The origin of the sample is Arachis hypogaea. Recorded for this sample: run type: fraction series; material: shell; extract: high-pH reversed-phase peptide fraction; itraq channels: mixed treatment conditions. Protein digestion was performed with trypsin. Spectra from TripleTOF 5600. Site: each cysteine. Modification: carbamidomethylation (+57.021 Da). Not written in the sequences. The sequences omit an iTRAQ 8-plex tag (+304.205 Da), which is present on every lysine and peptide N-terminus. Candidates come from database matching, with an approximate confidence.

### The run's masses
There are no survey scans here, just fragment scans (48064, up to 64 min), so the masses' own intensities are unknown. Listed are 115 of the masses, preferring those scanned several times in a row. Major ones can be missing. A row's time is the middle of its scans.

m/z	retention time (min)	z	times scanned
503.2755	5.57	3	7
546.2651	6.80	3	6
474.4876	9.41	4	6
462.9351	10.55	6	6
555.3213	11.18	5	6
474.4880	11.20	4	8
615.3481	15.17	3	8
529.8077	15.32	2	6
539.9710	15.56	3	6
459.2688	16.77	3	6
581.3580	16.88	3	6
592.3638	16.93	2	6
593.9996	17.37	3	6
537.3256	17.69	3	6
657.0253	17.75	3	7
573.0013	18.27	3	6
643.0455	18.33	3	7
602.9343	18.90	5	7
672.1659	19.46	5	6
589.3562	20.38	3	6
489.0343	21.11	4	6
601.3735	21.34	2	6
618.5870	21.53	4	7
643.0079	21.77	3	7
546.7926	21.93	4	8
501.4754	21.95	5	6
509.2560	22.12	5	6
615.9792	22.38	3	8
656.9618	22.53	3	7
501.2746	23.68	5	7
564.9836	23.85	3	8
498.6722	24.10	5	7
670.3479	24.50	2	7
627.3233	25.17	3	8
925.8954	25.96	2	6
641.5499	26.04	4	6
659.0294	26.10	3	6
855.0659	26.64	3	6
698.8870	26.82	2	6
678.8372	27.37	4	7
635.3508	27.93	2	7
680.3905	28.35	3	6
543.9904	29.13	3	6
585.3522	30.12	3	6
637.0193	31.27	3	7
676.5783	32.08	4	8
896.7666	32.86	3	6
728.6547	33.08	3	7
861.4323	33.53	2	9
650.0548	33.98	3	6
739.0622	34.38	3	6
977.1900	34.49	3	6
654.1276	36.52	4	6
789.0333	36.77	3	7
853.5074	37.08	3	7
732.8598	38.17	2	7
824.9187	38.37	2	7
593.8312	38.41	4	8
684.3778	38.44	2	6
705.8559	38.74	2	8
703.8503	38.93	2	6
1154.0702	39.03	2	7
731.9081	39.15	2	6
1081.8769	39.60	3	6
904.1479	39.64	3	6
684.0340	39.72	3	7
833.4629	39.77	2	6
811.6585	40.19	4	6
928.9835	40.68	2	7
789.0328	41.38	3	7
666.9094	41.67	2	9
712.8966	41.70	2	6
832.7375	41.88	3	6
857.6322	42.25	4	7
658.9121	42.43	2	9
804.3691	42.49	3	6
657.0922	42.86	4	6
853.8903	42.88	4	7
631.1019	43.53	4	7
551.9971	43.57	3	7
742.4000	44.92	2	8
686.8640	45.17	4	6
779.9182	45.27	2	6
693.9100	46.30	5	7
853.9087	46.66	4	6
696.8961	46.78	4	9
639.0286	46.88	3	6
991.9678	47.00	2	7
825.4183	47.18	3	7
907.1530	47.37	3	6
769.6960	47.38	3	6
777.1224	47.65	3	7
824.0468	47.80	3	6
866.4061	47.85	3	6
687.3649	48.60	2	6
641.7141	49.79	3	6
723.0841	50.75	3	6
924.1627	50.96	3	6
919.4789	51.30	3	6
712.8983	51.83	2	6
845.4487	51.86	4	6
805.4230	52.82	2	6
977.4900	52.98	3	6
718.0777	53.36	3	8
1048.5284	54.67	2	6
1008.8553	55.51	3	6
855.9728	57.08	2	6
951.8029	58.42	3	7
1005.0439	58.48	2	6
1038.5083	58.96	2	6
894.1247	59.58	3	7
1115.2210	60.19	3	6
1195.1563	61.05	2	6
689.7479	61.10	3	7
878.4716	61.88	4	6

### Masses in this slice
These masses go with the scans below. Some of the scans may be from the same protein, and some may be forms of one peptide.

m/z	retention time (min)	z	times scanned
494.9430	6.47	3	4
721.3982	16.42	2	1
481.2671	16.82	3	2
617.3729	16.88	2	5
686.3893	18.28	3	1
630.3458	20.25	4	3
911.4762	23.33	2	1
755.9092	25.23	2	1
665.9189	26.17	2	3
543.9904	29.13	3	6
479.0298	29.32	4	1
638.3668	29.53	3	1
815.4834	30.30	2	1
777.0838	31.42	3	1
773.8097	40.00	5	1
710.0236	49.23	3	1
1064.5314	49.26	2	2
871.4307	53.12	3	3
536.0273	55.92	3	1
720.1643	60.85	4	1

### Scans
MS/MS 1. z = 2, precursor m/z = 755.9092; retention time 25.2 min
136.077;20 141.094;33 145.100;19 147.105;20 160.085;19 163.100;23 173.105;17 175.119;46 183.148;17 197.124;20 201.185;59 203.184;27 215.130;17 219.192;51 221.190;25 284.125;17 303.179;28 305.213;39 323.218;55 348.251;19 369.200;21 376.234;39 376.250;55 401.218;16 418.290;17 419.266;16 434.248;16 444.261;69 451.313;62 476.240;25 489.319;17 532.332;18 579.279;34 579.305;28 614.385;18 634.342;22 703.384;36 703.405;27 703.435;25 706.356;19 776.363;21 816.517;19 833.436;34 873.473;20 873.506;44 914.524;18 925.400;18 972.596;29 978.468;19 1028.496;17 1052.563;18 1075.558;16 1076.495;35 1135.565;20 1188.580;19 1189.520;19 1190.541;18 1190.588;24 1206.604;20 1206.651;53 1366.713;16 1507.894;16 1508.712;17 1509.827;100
Peptide candidates: {"ALQLSDFEQR": "90%"}
Protein: Thylakoid membrane protein (Ahy_A10g047279, A0A445B247)
Matched peaks: 175.119 [y1]; 303.179 [y2]; 305.213 [whole tag]; 348.251 [a1]; 376.250 [b1]; 579.279 [y4]; 914.524 [b6-H2O]; 1135.565 [y9]

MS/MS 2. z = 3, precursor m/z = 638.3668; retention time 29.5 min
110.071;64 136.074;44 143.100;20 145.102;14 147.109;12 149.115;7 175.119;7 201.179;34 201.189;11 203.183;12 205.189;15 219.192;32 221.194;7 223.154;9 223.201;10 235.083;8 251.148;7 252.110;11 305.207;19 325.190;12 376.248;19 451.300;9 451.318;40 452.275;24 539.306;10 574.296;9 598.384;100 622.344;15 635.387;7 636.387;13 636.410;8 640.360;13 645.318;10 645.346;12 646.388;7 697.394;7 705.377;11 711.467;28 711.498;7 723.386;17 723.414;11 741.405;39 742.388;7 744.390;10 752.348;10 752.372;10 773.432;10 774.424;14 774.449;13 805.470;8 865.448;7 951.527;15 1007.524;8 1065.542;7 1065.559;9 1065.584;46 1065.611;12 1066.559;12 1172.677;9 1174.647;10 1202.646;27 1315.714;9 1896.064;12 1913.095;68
Peptide candidates: {"FSTTPLNHIFK": "90%"}
Protein: Glutaredoxin-dependent peroxiredoxin (Ahy_B04g069410, A0A444ZCL3)
Matched peaks: 110.071 [immonium H]; 223.154 [internal-HI-CO]; 251.148 [internal-HI]; 252.110 [internal-NH]; 451.318 [y1]; 452.275 [b1]; 539.306 [b2]; 598.384 [y2]; 622.344 [b3-H2O]; 640.360 [b3]; 711.467 [y3]; 723.386 [b4-H2O]; 741.405 [b4]; 951.527 [b6]; 1065.584 [b7]; 1174.647 [a8]; 1202.646 [b8]; 1315.714 [b9]; 1913.095 [precursor]

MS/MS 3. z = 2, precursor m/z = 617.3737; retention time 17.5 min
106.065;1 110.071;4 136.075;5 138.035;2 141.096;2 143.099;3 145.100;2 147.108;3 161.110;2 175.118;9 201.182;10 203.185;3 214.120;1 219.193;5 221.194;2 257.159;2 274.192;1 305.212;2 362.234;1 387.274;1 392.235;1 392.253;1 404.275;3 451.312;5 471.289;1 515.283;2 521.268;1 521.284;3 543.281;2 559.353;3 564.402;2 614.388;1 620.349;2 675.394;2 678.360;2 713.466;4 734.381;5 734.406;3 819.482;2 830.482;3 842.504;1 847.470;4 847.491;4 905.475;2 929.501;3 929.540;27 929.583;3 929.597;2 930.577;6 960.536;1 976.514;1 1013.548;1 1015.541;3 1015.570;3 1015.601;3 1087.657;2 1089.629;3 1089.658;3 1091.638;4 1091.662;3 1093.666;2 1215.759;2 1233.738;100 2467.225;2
Peptide candidates: {"SEVNLIVR": "90%"}
Protein: Amine oxidase (Ahy_A01g000871, A0A445ELD2)
Matched peaks: 175.118 [y1]; 257.159 [y2-NH3]; 274.192 [y2]; 305.212 [whole tag]; 387.274 [y3]; 521.284 [b2]; 614.388 [y5]; 620.349 [b3]; 713.466 [y6]; 734.406 [b4]; 819.482 [a5]; 842.504 [y7]; 847.491 [b5]; 1233.738 [precursor]

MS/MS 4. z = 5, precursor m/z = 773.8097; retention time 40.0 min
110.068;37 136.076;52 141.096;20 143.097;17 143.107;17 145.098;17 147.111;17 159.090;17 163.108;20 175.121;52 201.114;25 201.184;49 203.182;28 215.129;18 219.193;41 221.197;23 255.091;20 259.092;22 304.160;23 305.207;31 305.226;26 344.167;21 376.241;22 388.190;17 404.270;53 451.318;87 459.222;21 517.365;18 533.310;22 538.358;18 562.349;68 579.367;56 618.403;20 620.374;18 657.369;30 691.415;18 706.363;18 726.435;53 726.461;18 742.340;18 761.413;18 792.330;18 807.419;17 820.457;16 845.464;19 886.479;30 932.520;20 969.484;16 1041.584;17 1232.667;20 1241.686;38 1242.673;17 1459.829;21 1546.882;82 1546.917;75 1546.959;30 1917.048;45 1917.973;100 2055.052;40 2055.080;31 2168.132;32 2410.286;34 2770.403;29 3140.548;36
Peptide candidates: {"VITVTGTRPDDETIDHLIETGNSEQIFQK": "90%"}
Protein: t-SNARE coiled-coil homology domain-containing protein (Ahy_B08g093737, A0A444Y6V3)
Matched peaks: 451.318 [y1]; 517.365 [b2]; 562.349 [y2-NH3]; 579.367 [y2]; 618.403 [b3]; 726.435 [y3]; 845.464 [b13^2]; 1459.829 [b11]; 1917.973 [b15]; 2055.080 [b16]; 2168.132 [b17]; 2410.286 [b19]

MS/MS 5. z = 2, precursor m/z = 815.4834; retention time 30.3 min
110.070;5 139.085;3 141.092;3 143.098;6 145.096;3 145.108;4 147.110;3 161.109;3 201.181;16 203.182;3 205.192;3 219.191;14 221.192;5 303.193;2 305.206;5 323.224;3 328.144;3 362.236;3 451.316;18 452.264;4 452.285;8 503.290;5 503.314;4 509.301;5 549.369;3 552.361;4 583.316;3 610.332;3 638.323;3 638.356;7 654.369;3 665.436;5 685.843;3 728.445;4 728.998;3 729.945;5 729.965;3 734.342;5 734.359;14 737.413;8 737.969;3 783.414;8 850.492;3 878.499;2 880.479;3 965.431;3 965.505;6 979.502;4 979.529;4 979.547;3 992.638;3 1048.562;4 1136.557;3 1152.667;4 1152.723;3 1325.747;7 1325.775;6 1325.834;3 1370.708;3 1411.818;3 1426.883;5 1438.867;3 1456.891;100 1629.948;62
Peptide candidates: {"GFEVIDTIK": "90%"}
Protein: Cationic peroxidase 1 (PNC1, P22195)
Matched peaks: 362.236 [b1]; 451.316 [y1]; 509.301 [b2]; 638.356 [b3]; 737.413 [b4]; 850.492 [b5]; 992.638 [y6]; 1048.562 [b7-H2O]

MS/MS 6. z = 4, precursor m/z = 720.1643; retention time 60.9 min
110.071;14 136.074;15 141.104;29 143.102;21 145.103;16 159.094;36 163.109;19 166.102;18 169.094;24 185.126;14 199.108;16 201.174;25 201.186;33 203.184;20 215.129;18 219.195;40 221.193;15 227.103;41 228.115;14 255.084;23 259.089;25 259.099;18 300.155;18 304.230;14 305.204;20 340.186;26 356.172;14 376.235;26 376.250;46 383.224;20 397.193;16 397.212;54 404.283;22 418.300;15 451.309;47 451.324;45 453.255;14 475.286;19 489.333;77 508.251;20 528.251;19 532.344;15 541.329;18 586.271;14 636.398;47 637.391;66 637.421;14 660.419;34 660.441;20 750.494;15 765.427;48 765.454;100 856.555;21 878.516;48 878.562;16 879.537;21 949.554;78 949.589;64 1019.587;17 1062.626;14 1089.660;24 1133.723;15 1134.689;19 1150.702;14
Peptide candidates: {"AIFELAIAQPALDMPELLWK": "99%"}
Protein: Crooked neck-like protein (Ahy_A07g032393, A0A445C6Q2)
Matched peaks: 159.094 [immonium W]; 300.155 [internal-ALD]; 340.186 [internal-PEL]; 376.250 [b1]; 451.324 [y1]; 489.333 [b2]; 528.251 [internal-PALDM]; 636.398 [b3]; 637.391 [y2]; 750.494 [y3]; 765.454 [b4]; 878.516 [b5]; 949.554 [b6]; 1089.660 [y6]

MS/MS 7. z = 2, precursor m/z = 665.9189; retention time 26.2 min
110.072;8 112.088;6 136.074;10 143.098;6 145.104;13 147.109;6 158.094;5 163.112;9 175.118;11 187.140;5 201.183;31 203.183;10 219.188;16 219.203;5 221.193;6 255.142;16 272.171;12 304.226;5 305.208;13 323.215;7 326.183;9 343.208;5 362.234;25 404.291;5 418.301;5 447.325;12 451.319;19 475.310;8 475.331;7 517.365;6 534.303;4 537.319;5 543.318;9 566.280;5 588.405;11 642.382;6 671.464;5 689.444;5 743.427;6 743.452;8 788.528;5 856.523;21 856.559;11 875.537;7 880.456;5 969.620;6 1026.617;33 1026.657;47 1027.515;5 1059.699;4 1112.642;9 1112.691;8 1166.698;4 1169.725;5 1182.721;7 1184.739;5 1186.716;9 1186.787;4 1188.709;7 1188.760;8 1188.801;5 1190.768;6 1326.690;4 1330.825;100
Peptide candidates: {"GILTVSLAPR": "99%"}
Protein: Methyltransferase (Ahy_A01g003759, A0A445EU56)
Matched peaks: 112.088 [immonium R-NH3]; 158.094 [y1-NH3]; 175.118 [y1]; 255.142 [y2-NH3]; 272.171 [y2]; 326.183 [y3-NH3]; 343.208 [y3]; 362.234 [b1]; 447.325 [a2]; 475.310 [b2]; 543.318 [y5]; 588.405 [b3]; 642.382 [y6]; 689.444 [b4]; 743.452 [y7]; 788.528 [b5]; 856.523 [y8]; 875.537 [b6]; 969.620 [y9]; 1330.825 [precursor]

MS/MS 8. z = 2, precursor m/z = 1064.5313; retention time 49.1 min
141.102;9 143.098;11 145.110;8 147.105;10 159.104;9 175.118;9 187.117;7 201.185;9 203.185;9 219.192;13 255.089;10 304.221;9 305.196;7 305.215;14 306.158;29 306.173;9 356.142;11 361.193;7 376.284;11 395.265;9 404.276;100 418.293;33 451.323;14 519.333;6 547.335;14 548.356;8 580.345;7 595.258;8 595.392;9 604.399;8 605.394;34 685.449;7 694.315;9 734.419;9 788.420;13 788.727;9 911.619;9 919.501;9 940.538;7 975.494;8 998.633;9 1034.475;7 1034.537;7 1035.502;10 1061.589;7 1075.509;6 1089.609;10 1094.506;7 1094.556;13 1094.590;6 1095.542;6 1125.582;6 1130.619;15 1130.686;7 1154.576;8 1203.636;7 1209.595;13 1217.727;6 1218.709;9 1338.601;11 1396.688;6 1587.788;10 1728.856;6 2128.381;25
Peptide candidates: {"LEGWEDSVTIVSSDMR": "99%"}
Protein: Protein arginine N-methyltransferase (Ahy_B08g089626, A0A444XYC2)
Matched peaks: 175.118 [y1]; 306.158 [y2]; 418.293 [b1]; 547.335 [b2]; 595.258 [y5]; 694.315 [y6]; 919.501 [b5]; 1094.556 [y10]; 1209.595 [y11]; 1338.601 [y12]

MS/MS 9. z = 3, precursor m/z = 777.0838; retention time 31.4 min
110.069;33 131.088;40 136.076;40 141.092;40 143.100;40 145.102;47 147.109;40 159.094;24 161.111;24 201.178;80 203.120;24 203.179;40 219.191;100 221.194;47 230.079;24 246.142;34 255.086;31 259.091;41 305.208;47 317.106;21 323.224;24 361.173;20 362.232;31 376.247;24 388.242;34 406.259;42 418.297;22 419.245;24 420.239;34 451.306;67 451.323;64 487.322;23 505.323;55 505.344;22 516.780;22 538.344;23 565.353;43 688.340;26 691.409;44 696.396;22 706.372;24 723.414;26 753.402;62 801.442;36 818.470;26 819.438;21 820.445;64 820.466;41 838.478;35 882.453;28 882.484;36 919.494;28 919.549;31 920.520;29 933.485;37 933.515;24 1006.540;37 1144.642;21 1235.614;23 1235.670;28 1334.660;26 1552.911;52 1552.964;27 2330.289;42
Peptide candidates: {"TVWEVSNN[Deamidated]VIEGMNK": "60%", "TVWEVSN[Deamidated]NVIEGMNK": "30%"}
Protein: PROP1-like PPR domain-containing protein (Ahy_B06g086126, A0A444YWU7)
Matched peaks (first sequence): 159.094 [immonium W]; 305.208 [whole tag]; 317.106 [internal-SNN[Deamidated]]; 406.259 [b1]; 451.323 [y1]; 487.322 [b2-H2O]; 505.323 [b2]; 565.353 [y2]; 691.409 [b3]; 696.396 [y3]; 820.445 [b4]; 882.453 [y5]; 1006.540 [b6]; 1235.614 [b8]; 1334.660 [b9]

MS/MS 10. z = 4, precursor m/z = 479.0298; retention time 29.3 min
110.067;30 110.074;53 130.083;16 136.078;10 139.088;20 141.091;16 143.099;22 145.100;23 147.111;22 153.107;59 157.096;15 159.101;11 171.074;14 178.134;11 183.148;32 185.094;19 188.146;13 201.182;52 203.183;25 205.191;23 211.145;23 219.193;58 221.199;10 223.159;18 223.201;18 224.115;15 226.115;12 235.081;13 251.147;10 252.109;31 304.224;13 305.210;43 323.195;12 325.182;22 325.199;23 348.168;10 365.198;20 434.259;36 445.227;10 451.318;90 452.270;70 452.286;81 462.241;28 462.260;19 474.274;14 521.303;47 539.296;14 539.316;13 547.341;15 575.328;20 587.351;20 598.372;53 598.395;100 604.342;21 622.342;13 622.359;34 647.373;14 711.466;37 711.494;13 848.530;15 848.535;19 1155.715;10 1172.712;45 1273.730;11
Same neutral mass as scan 2, in a different charge state and at about the same time. Shared peaks include that scan's b1, b2, y1, y2 and y3.
Peptide candidates: {"FSTTPLNHIFK": "99%"}
Protein: Glutaredoxin-dependent peroxiredoxin (Ahy_B04g069410, A0A444ZCL3)
Matched peaks: 110.074 [immonium H]; 451.318 [y1]; 452.286 [b1]; 521.303 [b2-H2O]; 539.316 [b2]; 575.328 [internal-PLNHI]; 598.395 [y2]; 622.342 [b3-H2O]; 711.466 [y3]; 848.530 [y4]; 1172.712 [y7]

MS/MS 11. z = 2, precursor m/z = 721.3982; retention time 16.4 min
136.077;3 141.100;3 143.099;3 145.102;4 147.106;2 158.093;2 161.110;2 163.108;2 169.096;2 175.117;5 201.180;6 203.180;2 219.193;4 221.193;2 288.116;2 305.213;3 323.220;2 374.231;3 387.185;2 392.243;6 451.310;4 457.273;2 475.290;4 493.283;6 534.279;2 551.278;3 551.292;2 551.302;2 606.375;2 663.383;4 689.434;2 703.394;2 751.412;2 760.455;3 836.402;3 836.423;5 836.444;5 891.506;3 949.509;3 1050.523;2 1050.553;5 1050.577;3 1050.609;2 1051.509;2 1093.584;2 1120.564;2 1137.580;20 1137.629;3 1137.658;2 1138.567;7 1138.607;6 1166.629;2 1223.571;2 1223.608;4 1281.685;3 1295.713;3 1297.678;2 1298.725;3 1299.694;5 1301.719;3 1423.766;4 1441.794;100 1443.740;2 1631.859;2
Peptide candidates: {"STIGVEFQTR": "90%"}
Protein: Ras-related protein (Ahy_A03g010616, A0A445DMY3)
Matched peaks: 158.093 [y1-NH3]; 175.117 [y1]; 305.213 [whole tag]; 392.243 [b1]; 551.292 [y4]; 606.375 [b3]; 836.423 [y7]; 891.506 [b6]; 949.509 [y8]; 1050.553 [y9]; 1166.629 [b8]; 1441.794 [precursor]

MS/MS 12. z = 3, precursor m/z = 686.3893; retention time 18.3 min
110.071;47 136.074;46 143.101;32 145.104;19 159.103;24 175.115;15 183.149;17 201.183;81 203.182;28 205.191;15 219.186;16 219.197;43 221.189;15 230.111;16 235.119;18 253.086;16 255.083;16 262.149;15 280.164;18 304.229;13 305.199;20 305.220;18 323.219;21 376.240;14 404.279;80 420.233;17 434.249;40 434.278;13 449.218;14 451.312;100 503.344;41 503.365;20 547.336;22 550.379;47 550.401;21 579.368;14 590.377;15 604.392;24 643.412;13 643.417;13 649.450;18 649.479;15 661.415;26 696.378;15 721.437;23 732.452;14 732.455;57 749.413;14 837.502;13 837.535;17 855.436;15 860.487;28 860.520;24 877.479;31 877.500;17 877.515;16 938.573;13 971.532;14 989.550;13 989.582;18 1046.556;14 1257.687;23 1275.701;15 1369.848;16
Peptide candidates: {"VVTGAQEGATGMVVK at M+2": "90%"}
Protein: Transcription elongation factor SPT5 (Ahy_A07g033903, A0A445CAI9)
Matched peaks: 230.111 [internal-TGA]; 404.279 [b1]; 451.312 [y1]; 503.344 [b2]; 550.379 [y2]; 604.392 [b3]; 643.412 [b4-H2O]; 649.450 [y3]; 661.415 [b4]; 732.455 [b5]; 837.502 [y5]; 860.520 [b6]; 938.573 [y6]; 971.532 [b7-H2O]; 989.550 [b7]; 1046.556 [b8]; 1257.687 [b11-H2O]; 1275.701 [b11]

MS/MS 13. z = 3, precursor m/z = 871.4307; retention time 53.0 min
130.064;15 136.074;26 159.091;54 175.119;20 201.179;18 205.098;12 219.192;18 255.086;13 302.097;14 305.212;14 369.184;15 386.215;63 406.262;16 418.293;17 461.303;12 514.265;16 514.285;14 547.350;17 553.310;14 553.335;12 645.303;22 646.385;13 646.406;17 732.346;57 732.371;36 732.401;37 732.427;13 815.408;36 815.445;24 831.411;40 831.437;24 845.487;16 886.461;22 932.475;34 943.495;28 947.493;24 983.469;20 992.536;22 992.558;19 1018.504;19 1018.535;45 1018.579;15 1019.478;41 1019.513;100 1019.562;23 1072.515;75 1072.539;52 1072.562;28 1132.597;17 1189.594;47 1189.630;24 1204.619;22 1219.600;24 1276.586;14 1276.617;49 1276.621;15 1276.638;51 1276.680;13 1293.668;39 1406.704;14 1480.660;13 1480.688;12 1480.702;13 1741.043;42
Peptide candidates: {"TFFDAGEFGFGLSTVSMQPNR": "99%"}
Protein: Amine oxidase (Ahy_A01g000871, A0A445ELD2)
Matched peaks: 175.119 [y1]; 305.212 [whole tag]; 369.184 [y3-NH3]; 386.215 [y3]; 406.262 [b1]; 514.265 [y4]; 553.335 [b2]; 645.303 [y5]; 732.346 [y6]; 815.408 [b4]; 831.411 [y7]; 886.461 [b5]; 932.475 [y8]; 943.495 [b6]; 1019.478 [y9]; 1072.515 [b7]; 1132.597 [y10]; 1189.594 [y11]; 1219.600 [b8]; 1276.617 [b9]; 1480.702 [b11]

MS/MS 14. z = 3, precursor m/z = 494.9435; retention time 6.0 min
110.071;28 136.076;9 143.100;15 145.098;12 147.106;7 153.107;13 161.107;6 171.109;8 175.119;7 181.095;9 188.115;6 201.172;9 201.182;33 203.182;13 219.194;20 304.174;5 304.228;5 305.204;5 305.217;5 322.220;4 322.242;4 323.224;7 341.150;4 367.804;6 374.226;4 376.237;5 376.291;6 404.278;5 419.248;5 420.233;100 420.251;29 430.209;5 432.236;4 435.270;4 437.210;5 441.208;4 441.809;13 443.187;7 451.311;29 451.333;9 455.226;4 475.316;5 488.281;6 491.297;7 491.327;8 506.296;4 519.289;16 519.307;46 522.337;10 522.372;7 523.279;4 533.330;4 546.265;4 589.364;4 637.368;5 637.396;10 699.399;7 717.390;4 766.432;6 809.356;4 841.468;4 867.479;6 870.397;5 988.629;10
Peptide candidates: {"DVPTEDAK": "70%"}
Protein: Ras-related protein (Ahy_A03g010616, A0A445DMY3), if the peptide is right
Matched peaks: 420.233 [b1]; 451.311 [y1]; 519.307 [b2]; 699.399 [b4-H2O]; 766.432 [y4]; 867.479 [y5]

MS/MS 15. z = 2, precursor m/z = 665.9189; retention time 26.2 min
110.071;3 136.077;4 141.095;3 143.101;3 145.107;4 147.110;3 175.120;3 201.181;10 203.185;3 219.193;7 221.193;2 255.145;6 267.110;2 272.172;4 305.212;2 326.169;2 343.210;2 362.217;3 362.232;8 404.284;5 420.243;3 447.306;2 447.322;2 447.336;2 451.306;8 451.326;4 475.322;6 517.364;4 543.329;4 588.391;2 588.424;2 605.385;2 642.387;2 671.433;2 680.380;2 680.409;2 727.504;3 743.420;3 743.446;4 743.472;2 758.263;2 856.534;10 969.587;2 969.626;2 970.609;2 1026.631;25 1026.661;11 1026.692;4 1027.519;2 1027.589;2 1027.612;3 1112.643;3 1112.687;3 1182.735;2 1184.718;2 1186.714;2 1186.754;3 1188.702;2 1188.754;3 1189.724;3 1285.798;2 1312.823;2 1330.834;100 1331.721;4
Same precursor as scan 7 and at about the same time. Shared peaks include that scan's y1, y2, y3, y5, y6, y7, y8 and y9.
Peptide candidates: {"GILTVSLAPR": "99%"}
Protein: Methyltransferase (Ahy_A01g003759, A0A445EU56)
Matched peaks: 175.120 [y1]; 255.145 [y2-NH3]; 272.172 [y2]; 305.212 [whole tag]; 343.210 [y3]; 362.232 [b1]; 447.322 [a2]; 475.322 [b2]; 543.329 [y5]; 588.391 [b3]; 642.387 [y6]; 671.433 [b4-H2O]; 743.446 [y7]; 856.534 [y8]; 969.626 [y9]; 970.609 [b7-H2O]; 1330.834 [precursor]

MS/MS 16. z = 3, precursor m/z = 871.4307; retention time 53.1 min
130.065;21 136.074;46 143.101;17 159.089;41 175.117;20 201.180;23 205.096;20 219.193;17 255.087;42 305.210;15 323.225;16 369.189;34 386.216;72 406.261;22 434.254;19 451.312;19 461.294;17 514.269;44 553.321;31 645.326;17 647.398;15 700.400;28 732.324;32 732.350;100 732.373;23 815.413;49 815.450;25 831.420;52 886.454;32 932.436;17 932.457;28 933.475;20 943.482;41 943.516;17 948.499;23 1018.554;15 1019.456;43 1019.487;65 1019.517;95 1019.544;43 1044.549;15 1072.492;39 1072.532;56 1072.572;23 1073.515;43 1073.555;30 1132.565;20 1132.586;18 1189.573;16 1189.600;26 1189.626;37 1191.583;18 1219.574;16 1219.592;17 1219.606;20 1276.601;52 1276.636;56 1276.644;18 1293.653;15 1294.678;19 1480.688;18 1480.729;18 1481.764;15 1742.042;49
The same precursor as scan 13 and at about the same time. Recurring here: that scan's y3, y4, y6, y7, y8, y9, y10 and y11.
Peptide candidates: {"TFFDAGEFGFGLSTVSMQPNR": "99%"}
Protein: Amine oxidase (Ahy_A01g000871, A0A445ELD2)
Matched peaks: 175.117 [y1]; 205.096 [internal-FG]; 305.210 [whole tag]; 369.189 [y3-NH3]; 386.216 [y3]; 406.261 [b1]; 514.269 [y4]; 553.321 [b2]; 645.326 [y5]; 700.400 [b3]; 732.350 [y6]; 815.413 [b4]; 831.420 [y7]; 886.454 [b5]; 932.457 [y8]; 943.482 [b6]; 1019.487 [y9]; 1072.532 [b7]; 1132.586 [y10]; 1189.600 [y11]; 1219.592 [b8]; 1276.601 [b9]; 1480.688 [b11]

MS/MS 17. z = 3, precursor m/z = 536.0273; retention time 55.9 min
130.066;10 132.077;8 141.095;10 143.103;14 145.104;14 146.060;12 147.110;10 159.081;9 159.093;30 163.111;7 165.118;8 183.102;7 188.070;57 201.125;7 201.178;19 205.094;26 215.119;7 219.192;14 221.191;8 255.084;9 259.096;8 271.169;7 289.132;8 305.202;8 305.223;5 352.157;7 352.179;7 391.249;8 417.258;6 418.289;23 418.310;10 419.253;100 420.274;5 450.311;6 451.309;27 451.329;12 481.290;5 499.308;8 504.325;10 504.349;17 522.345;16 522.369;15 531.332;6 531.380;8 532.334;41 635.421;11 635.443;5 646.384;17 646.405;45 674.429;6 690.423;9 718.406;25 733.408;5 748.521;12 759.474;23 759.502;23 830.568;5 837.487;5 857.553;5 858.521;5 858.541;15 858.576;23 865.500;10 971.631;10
Peptide candidates: {"ILDLVILAK": "99%"}
Protein: Transcription elongation factor SPT5 (Ahy_A07g033903, A0A445CAI9)
Matched peaks: 418.289 [b1]; 451.309 [y1]; 522.345 [y2]; 531.380 [b2]; 635.443 [y3]; 646.405 [b3]; 748.521 [y4]; 759.502 [b4]; 830.568 [y5-NH3]; 858.576 [b5]; 971.631 [b6]

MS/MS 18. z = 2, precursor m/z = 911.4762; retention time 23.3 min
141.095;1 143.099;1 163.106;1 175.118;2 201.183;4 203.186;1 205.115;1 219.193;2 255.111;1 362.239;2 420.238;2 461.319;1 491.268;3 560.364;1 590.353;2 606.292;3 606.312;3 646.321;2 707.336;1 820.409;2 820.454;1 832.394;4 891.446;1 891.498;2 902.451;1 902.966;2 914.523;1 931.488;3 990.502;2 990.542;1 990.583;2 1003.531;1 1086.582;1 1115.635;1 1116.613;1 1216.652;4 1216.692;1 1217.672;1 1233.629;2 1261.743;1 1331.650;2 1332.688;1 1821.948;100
Peptide candidates: {"GEDTLAVWTQQNR": "99%"}
Protein: Amine oxidase (Ahy_A01g000871, A0A445ELD2)
Matched peaks: 175.118 [y1]; 362.239 [b1]; 491.268 [b2]; 606.312 [b3]; 646.321 [y5]; 832.394 [y6]; 902.451 [precursor-H2O^2]; 902.966 [precursor-NH3^2]; 931.488 [y7]; 990.542 [b7]; 1216.652 [y10]; 1331.650 [y11]; 1821.948 [precursor]

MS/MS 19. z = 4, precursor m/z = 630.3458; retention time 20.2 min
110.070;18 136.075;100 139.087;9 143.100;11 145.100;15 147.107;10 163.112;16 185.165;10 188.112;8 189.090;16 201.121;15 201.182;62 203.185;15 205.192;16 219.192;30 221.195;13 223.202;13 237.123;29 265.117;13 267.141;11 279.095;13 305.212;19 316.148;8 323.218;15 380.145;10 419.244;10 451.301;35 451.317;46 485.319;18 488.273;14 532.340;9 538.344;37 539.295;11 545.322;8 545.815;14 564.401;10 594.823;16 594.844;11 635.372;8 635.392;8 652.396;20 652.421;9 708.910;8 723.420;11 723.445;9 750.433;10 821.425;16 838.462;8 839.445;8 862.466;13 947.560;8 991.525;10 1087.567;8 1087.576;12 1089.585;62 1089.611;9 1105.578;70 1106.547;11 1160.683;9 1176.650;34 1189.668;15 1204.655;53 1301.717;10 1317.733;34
Peptide candidates: {"NIICWNAMISGFAINGK at M+1": "25%"}
Protein: Transcription elongation factor SPT5 (Ahy_A07g033903, A0A445CAI9), if the peptide is right
Matched peaks: 305.212 [whole tag]; 451.317 [y1]; 532.340 [b2]; 991.525 [b5]; 1087.567 [b6-H2O]; 1105.578 [b6]

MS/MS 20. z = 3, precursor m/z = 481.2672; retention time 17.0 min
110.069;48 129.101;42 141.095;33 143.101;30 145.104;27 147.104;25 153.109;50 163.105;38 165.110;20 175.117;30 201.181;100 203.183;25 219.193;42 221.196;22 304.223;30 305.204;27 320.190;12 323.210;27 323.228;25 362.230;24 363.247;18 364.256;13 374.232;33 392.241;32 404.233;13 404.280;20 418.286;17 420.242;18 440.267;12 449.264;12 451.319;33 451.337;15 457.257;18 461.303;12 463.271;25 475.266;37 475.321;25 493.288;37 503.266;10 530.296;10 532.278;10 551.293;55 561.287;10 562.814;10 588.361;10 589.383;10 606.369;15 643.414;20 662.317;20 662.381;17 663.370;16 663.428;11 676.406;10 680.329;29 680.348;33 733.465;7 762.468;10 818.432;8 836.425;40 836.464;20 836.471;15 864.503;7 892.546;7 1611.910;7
Same neutral mass as scan 11, in a different charge state. The peaks in common include that scan's b1, b3, y1, y4 and y7.
Peptide candidates: {"STIGVEFQTR": "99%"}
Protein: Ras-related protein (Ahy_A03g010616, A0A445DMY3)
Matched peaks: 175.117 [y1]; 364.256 [a1]; 392.241 [b1]; 404.233 [y3]; 475.266 [y8^2]; 493.288 [b2]; 551.293 [y4]; 588.361 [b3-H2O]; 606.369 [b3]; 662.317 [y5-H2O]; 680.329 [y5]; 762.468 [b5]; 818.432 [y7-H2O]; 836.425 [y7]

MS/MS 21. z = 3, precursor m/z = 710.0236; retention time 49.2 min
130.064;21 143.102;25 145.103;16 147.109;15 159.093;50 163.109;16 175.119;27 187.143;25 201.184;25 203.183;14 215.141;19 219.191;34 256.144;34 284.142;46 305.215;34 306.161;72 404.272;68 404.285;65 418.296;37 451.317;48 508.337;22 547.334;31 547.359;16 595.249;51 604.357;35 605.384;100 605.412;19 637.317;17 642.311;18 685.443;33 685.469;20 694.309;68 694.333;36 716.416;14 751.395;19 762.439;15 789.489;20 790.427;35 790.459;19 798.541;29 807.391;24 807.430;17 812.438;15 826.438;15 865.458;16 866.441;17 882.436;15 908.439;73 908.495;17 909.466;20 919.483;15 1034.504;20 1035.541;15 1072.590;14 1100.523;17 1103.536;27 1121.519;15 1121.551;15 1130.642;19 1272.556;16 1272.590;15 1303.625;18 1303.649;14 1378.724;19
Same neutral mass as scan 8, in a different charge state and at about the same time. The peaks in common include that scan's b1, b2, b5, y1, y2, y5 and y6.
Peptide candidates: {"LEGWEDSVTIVSSDMR": "99%"}
Protein: Protein arginine N-methyltransferase (Ahy_B08g089626, A0A444XYC2)
Matched peaks: 159.093 [immonium W]; 175.119 [y1]; 306.161 [y2]; 418.296 [b1]; 547.334 [b2]; 595.249 [y5]; 604.357 [b3]; 694.309 [y6]; 762.439 [a4]; 790.427 [b4]; 807.391 [y7]; 908.439 [y8]; 919.483 [b5]; 1034.504 [b6]; 1103.536 [b7-H2O]; 1121.551 [b7]; 1303.649 [b9-H2O]

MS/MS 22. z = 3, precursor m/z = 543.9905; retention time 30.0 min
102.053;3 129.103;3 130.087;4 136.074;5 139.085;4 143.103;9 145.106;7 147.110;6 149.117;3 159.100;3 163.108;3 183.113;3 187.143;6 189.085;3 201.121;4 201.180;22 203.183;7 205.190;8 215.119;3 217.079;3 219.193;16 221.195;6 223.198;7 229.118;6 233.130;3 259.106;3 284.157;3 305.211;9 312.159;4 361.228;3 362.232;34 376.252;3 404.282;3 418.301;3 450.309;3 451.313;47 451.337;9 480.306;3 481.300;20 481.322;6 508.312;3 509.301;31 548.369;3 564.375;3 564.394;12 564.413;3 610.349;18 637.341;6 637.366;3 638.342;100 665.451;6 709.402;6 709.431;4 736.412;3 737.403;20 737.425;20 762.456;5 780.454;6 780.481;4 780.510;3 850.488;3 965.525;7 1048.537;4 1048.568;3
Same neutral mass as scan 5, in a different charge state and at about the same time. Recurring here: scan 5's b1, b2, b3, b4, b5 and y1.
Peptide candidates: {"GFEVIDTIK": "99%"}
Protein: Cationic peroxidase 1 (PNC1, P22195)
Matched peaks: 102.053 [immonium E]; 189.085 [internal-DT-CO]; 201.121 [internal-EV-CO]; 217.079 [internal-DT]; 229.118 [internal-EV]; 305.211 [whole tag]; 362.232 [b1]; 451.313 [y1]; 481.300 [a2]; 509.301 [b2]; 564.394 [y2]; 610.349 [a3]; 638.342 [b3]; 665.451 [y3]; 737.403 [b4]; 762.456 [y4-H2O]; 780.481 [y4]; 850.488 [b5]; 965.525 [b6]; 1048.568 [b7-H2O]

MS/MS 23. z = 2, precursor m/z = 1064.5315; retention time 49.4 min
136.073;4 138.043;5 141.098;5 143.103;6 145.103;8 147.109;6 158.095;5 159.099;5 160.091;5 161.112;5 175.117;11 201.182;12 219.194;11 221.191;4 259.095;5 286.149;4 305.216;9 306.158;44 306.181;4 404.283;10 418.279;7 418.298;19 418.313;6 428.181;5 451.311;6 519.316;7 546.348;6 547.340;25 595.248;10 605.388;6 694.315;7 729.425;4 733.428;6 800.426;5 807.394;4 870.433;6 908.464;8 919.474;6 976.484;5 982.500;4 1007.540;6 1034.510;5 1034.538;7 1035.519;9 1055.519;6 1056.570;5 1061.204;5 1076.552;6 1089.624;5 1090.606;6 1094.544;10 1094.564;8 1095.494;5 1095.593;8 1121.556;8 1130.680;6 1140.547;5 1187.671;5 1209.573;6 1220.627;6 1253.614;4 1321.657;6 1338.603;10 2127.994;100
Same precursor as scan 8 and at about the same time. The peaks in common include that scan's b2, y1, y2, y5, y6, y10, y11 and y12.
Peptide candidates: {"LEGWEDSVTIVSSDMR": "99%"}
Protein: Protein arginine N-methyltransferase (Ahy_B08g089626, A0A444XYC2)
Matched peaks: 158.095 [y1-NH3]; 175.117 [y1]; 306.158 [y2]; 418.298 [b1]; 547.340 [b2]; 595.248 [y5]; 694.315 [y6]; 807.394 [y7]; 908.464 [y8]; 919.474 [b5]; 1034.510 [b6]; 1055.519 [precursor-H2O^2]; 1076.552 [y10-H2O]; 1094.544 [y10]; 1121.556 [b7]; 1209.573 [y11]; 1220.627 [b8]; 1321.657 [b9]; 1338.603 [y12]

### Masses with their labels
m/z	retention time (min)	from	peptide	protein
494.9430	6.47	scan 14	DVPTEDAK (uncertain)	Ras-related protein (A0A445DMY3), if the peptide is right
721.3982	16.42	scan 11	STIGVEFQTR	Ras-related protein (A0A445DMY3)
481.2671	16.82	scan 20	STIGVEFQTR	Ras-related protein (A0A445DMY3)
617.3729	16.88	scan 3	SEVNLIVR	Amine oxidase (A0A445ELD2)
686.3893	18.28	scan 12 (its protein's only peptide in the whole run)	VVTGAQEGATGMVVK at M+2	Transcription elongation factor SPT5 (A0A445CAI9) (rests on one peptide)
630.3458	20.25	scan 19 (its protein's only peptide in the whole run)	NIICWNAMISGFAINGK at M+1 (only a guess)	Transcription elongation factor SPT5 (A0A445CAI9), if the peptide is right (rests on one peptide)
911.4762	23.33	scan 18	GEDTLAVWTQQNR	Amine oxidase (A0A445ELD2)
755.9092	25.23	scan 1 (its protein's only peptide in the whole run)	ALQLSDFEQR	Thylakoid membrane protein (A0A445B247) (rests on one peptide)
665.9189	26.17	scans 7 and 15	GILTVSLAPR	Methyltransferase (A0A445EU56)
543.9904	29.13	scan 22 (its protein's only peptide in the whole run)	GFEVIDTIK	PNC1 (rests on one peptide)
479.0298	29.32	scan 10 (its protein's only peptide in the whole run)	FSTTPLNHIFK	Glutaredoxin-dependent peroxiredoxin (A0A444ZCL3) (rests on one peptide)
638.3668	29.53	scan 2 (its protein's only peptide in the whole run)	FSTTPLNHIFK	Glutaredoxin-dependent peroxiredoxin (A0A444ZCL3) (rests on one peptide)
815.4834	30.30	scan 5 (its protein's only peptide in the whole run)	GFEVIDTIK	PNC1 (rests on one peptide)
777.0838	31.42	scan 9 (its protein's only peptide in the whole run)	TVWEVSNN[Deamidated]VIEGMNK (uncertain)	PROP1-like PPR domain-containing protein (A0A444YWU7) (rests on one peptide)
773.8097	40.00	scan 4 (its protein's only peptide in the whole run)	VITVTGTRPDDETIDHLIETGNSEQIFQK	t-SNARE coiled-coil homology domain-containing protein (A0A444Y6V3) (rests on one peptide)
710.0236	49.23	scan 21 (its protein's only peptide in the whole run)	LEGWEDSVTIVSSDMR	Protein arginine N-methyltransferase (A0A444XYC2) (rests on one peptide)
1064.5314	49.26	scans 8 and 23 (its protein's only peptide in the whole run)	LEGWEDSVTIVSSDMR	Protein arginine N-methyltransferase (A0A444XYC2) (rests on one peptide)
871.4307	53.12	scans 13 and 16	TFFDAGEFGFGLSTVSMQPNR	Amine oxidase (A0A445ELD2)
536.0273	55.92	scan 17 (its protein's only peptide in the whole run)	ILDLVILAK	Transcription elongation factor SPT5 (A0A445CAI9) (rests on one peptide)
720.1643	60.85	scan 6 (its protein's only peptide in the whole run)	AIFELAIAQPALDMPELLWK	Crooked neck-like protein (A0A445C6Q2) (rests on one peptide)

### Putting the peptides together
- Scans 3, 13, 16 and 18: 3 peptides of Amine oxidase (Ahy_A01g000871, A0A445ELD2). These scans cover residues 323-343, 398-405 and 600-612 of its 675 residues.
- Scans 12 and 17: 2 peptides of Transcription elongation factor SPT5 (Ahy_A07g033903, A0A445CAI9). These scans cover residues 992-1006 and 1530-1538 of its 1542 residues. Scan 19 may belong here too.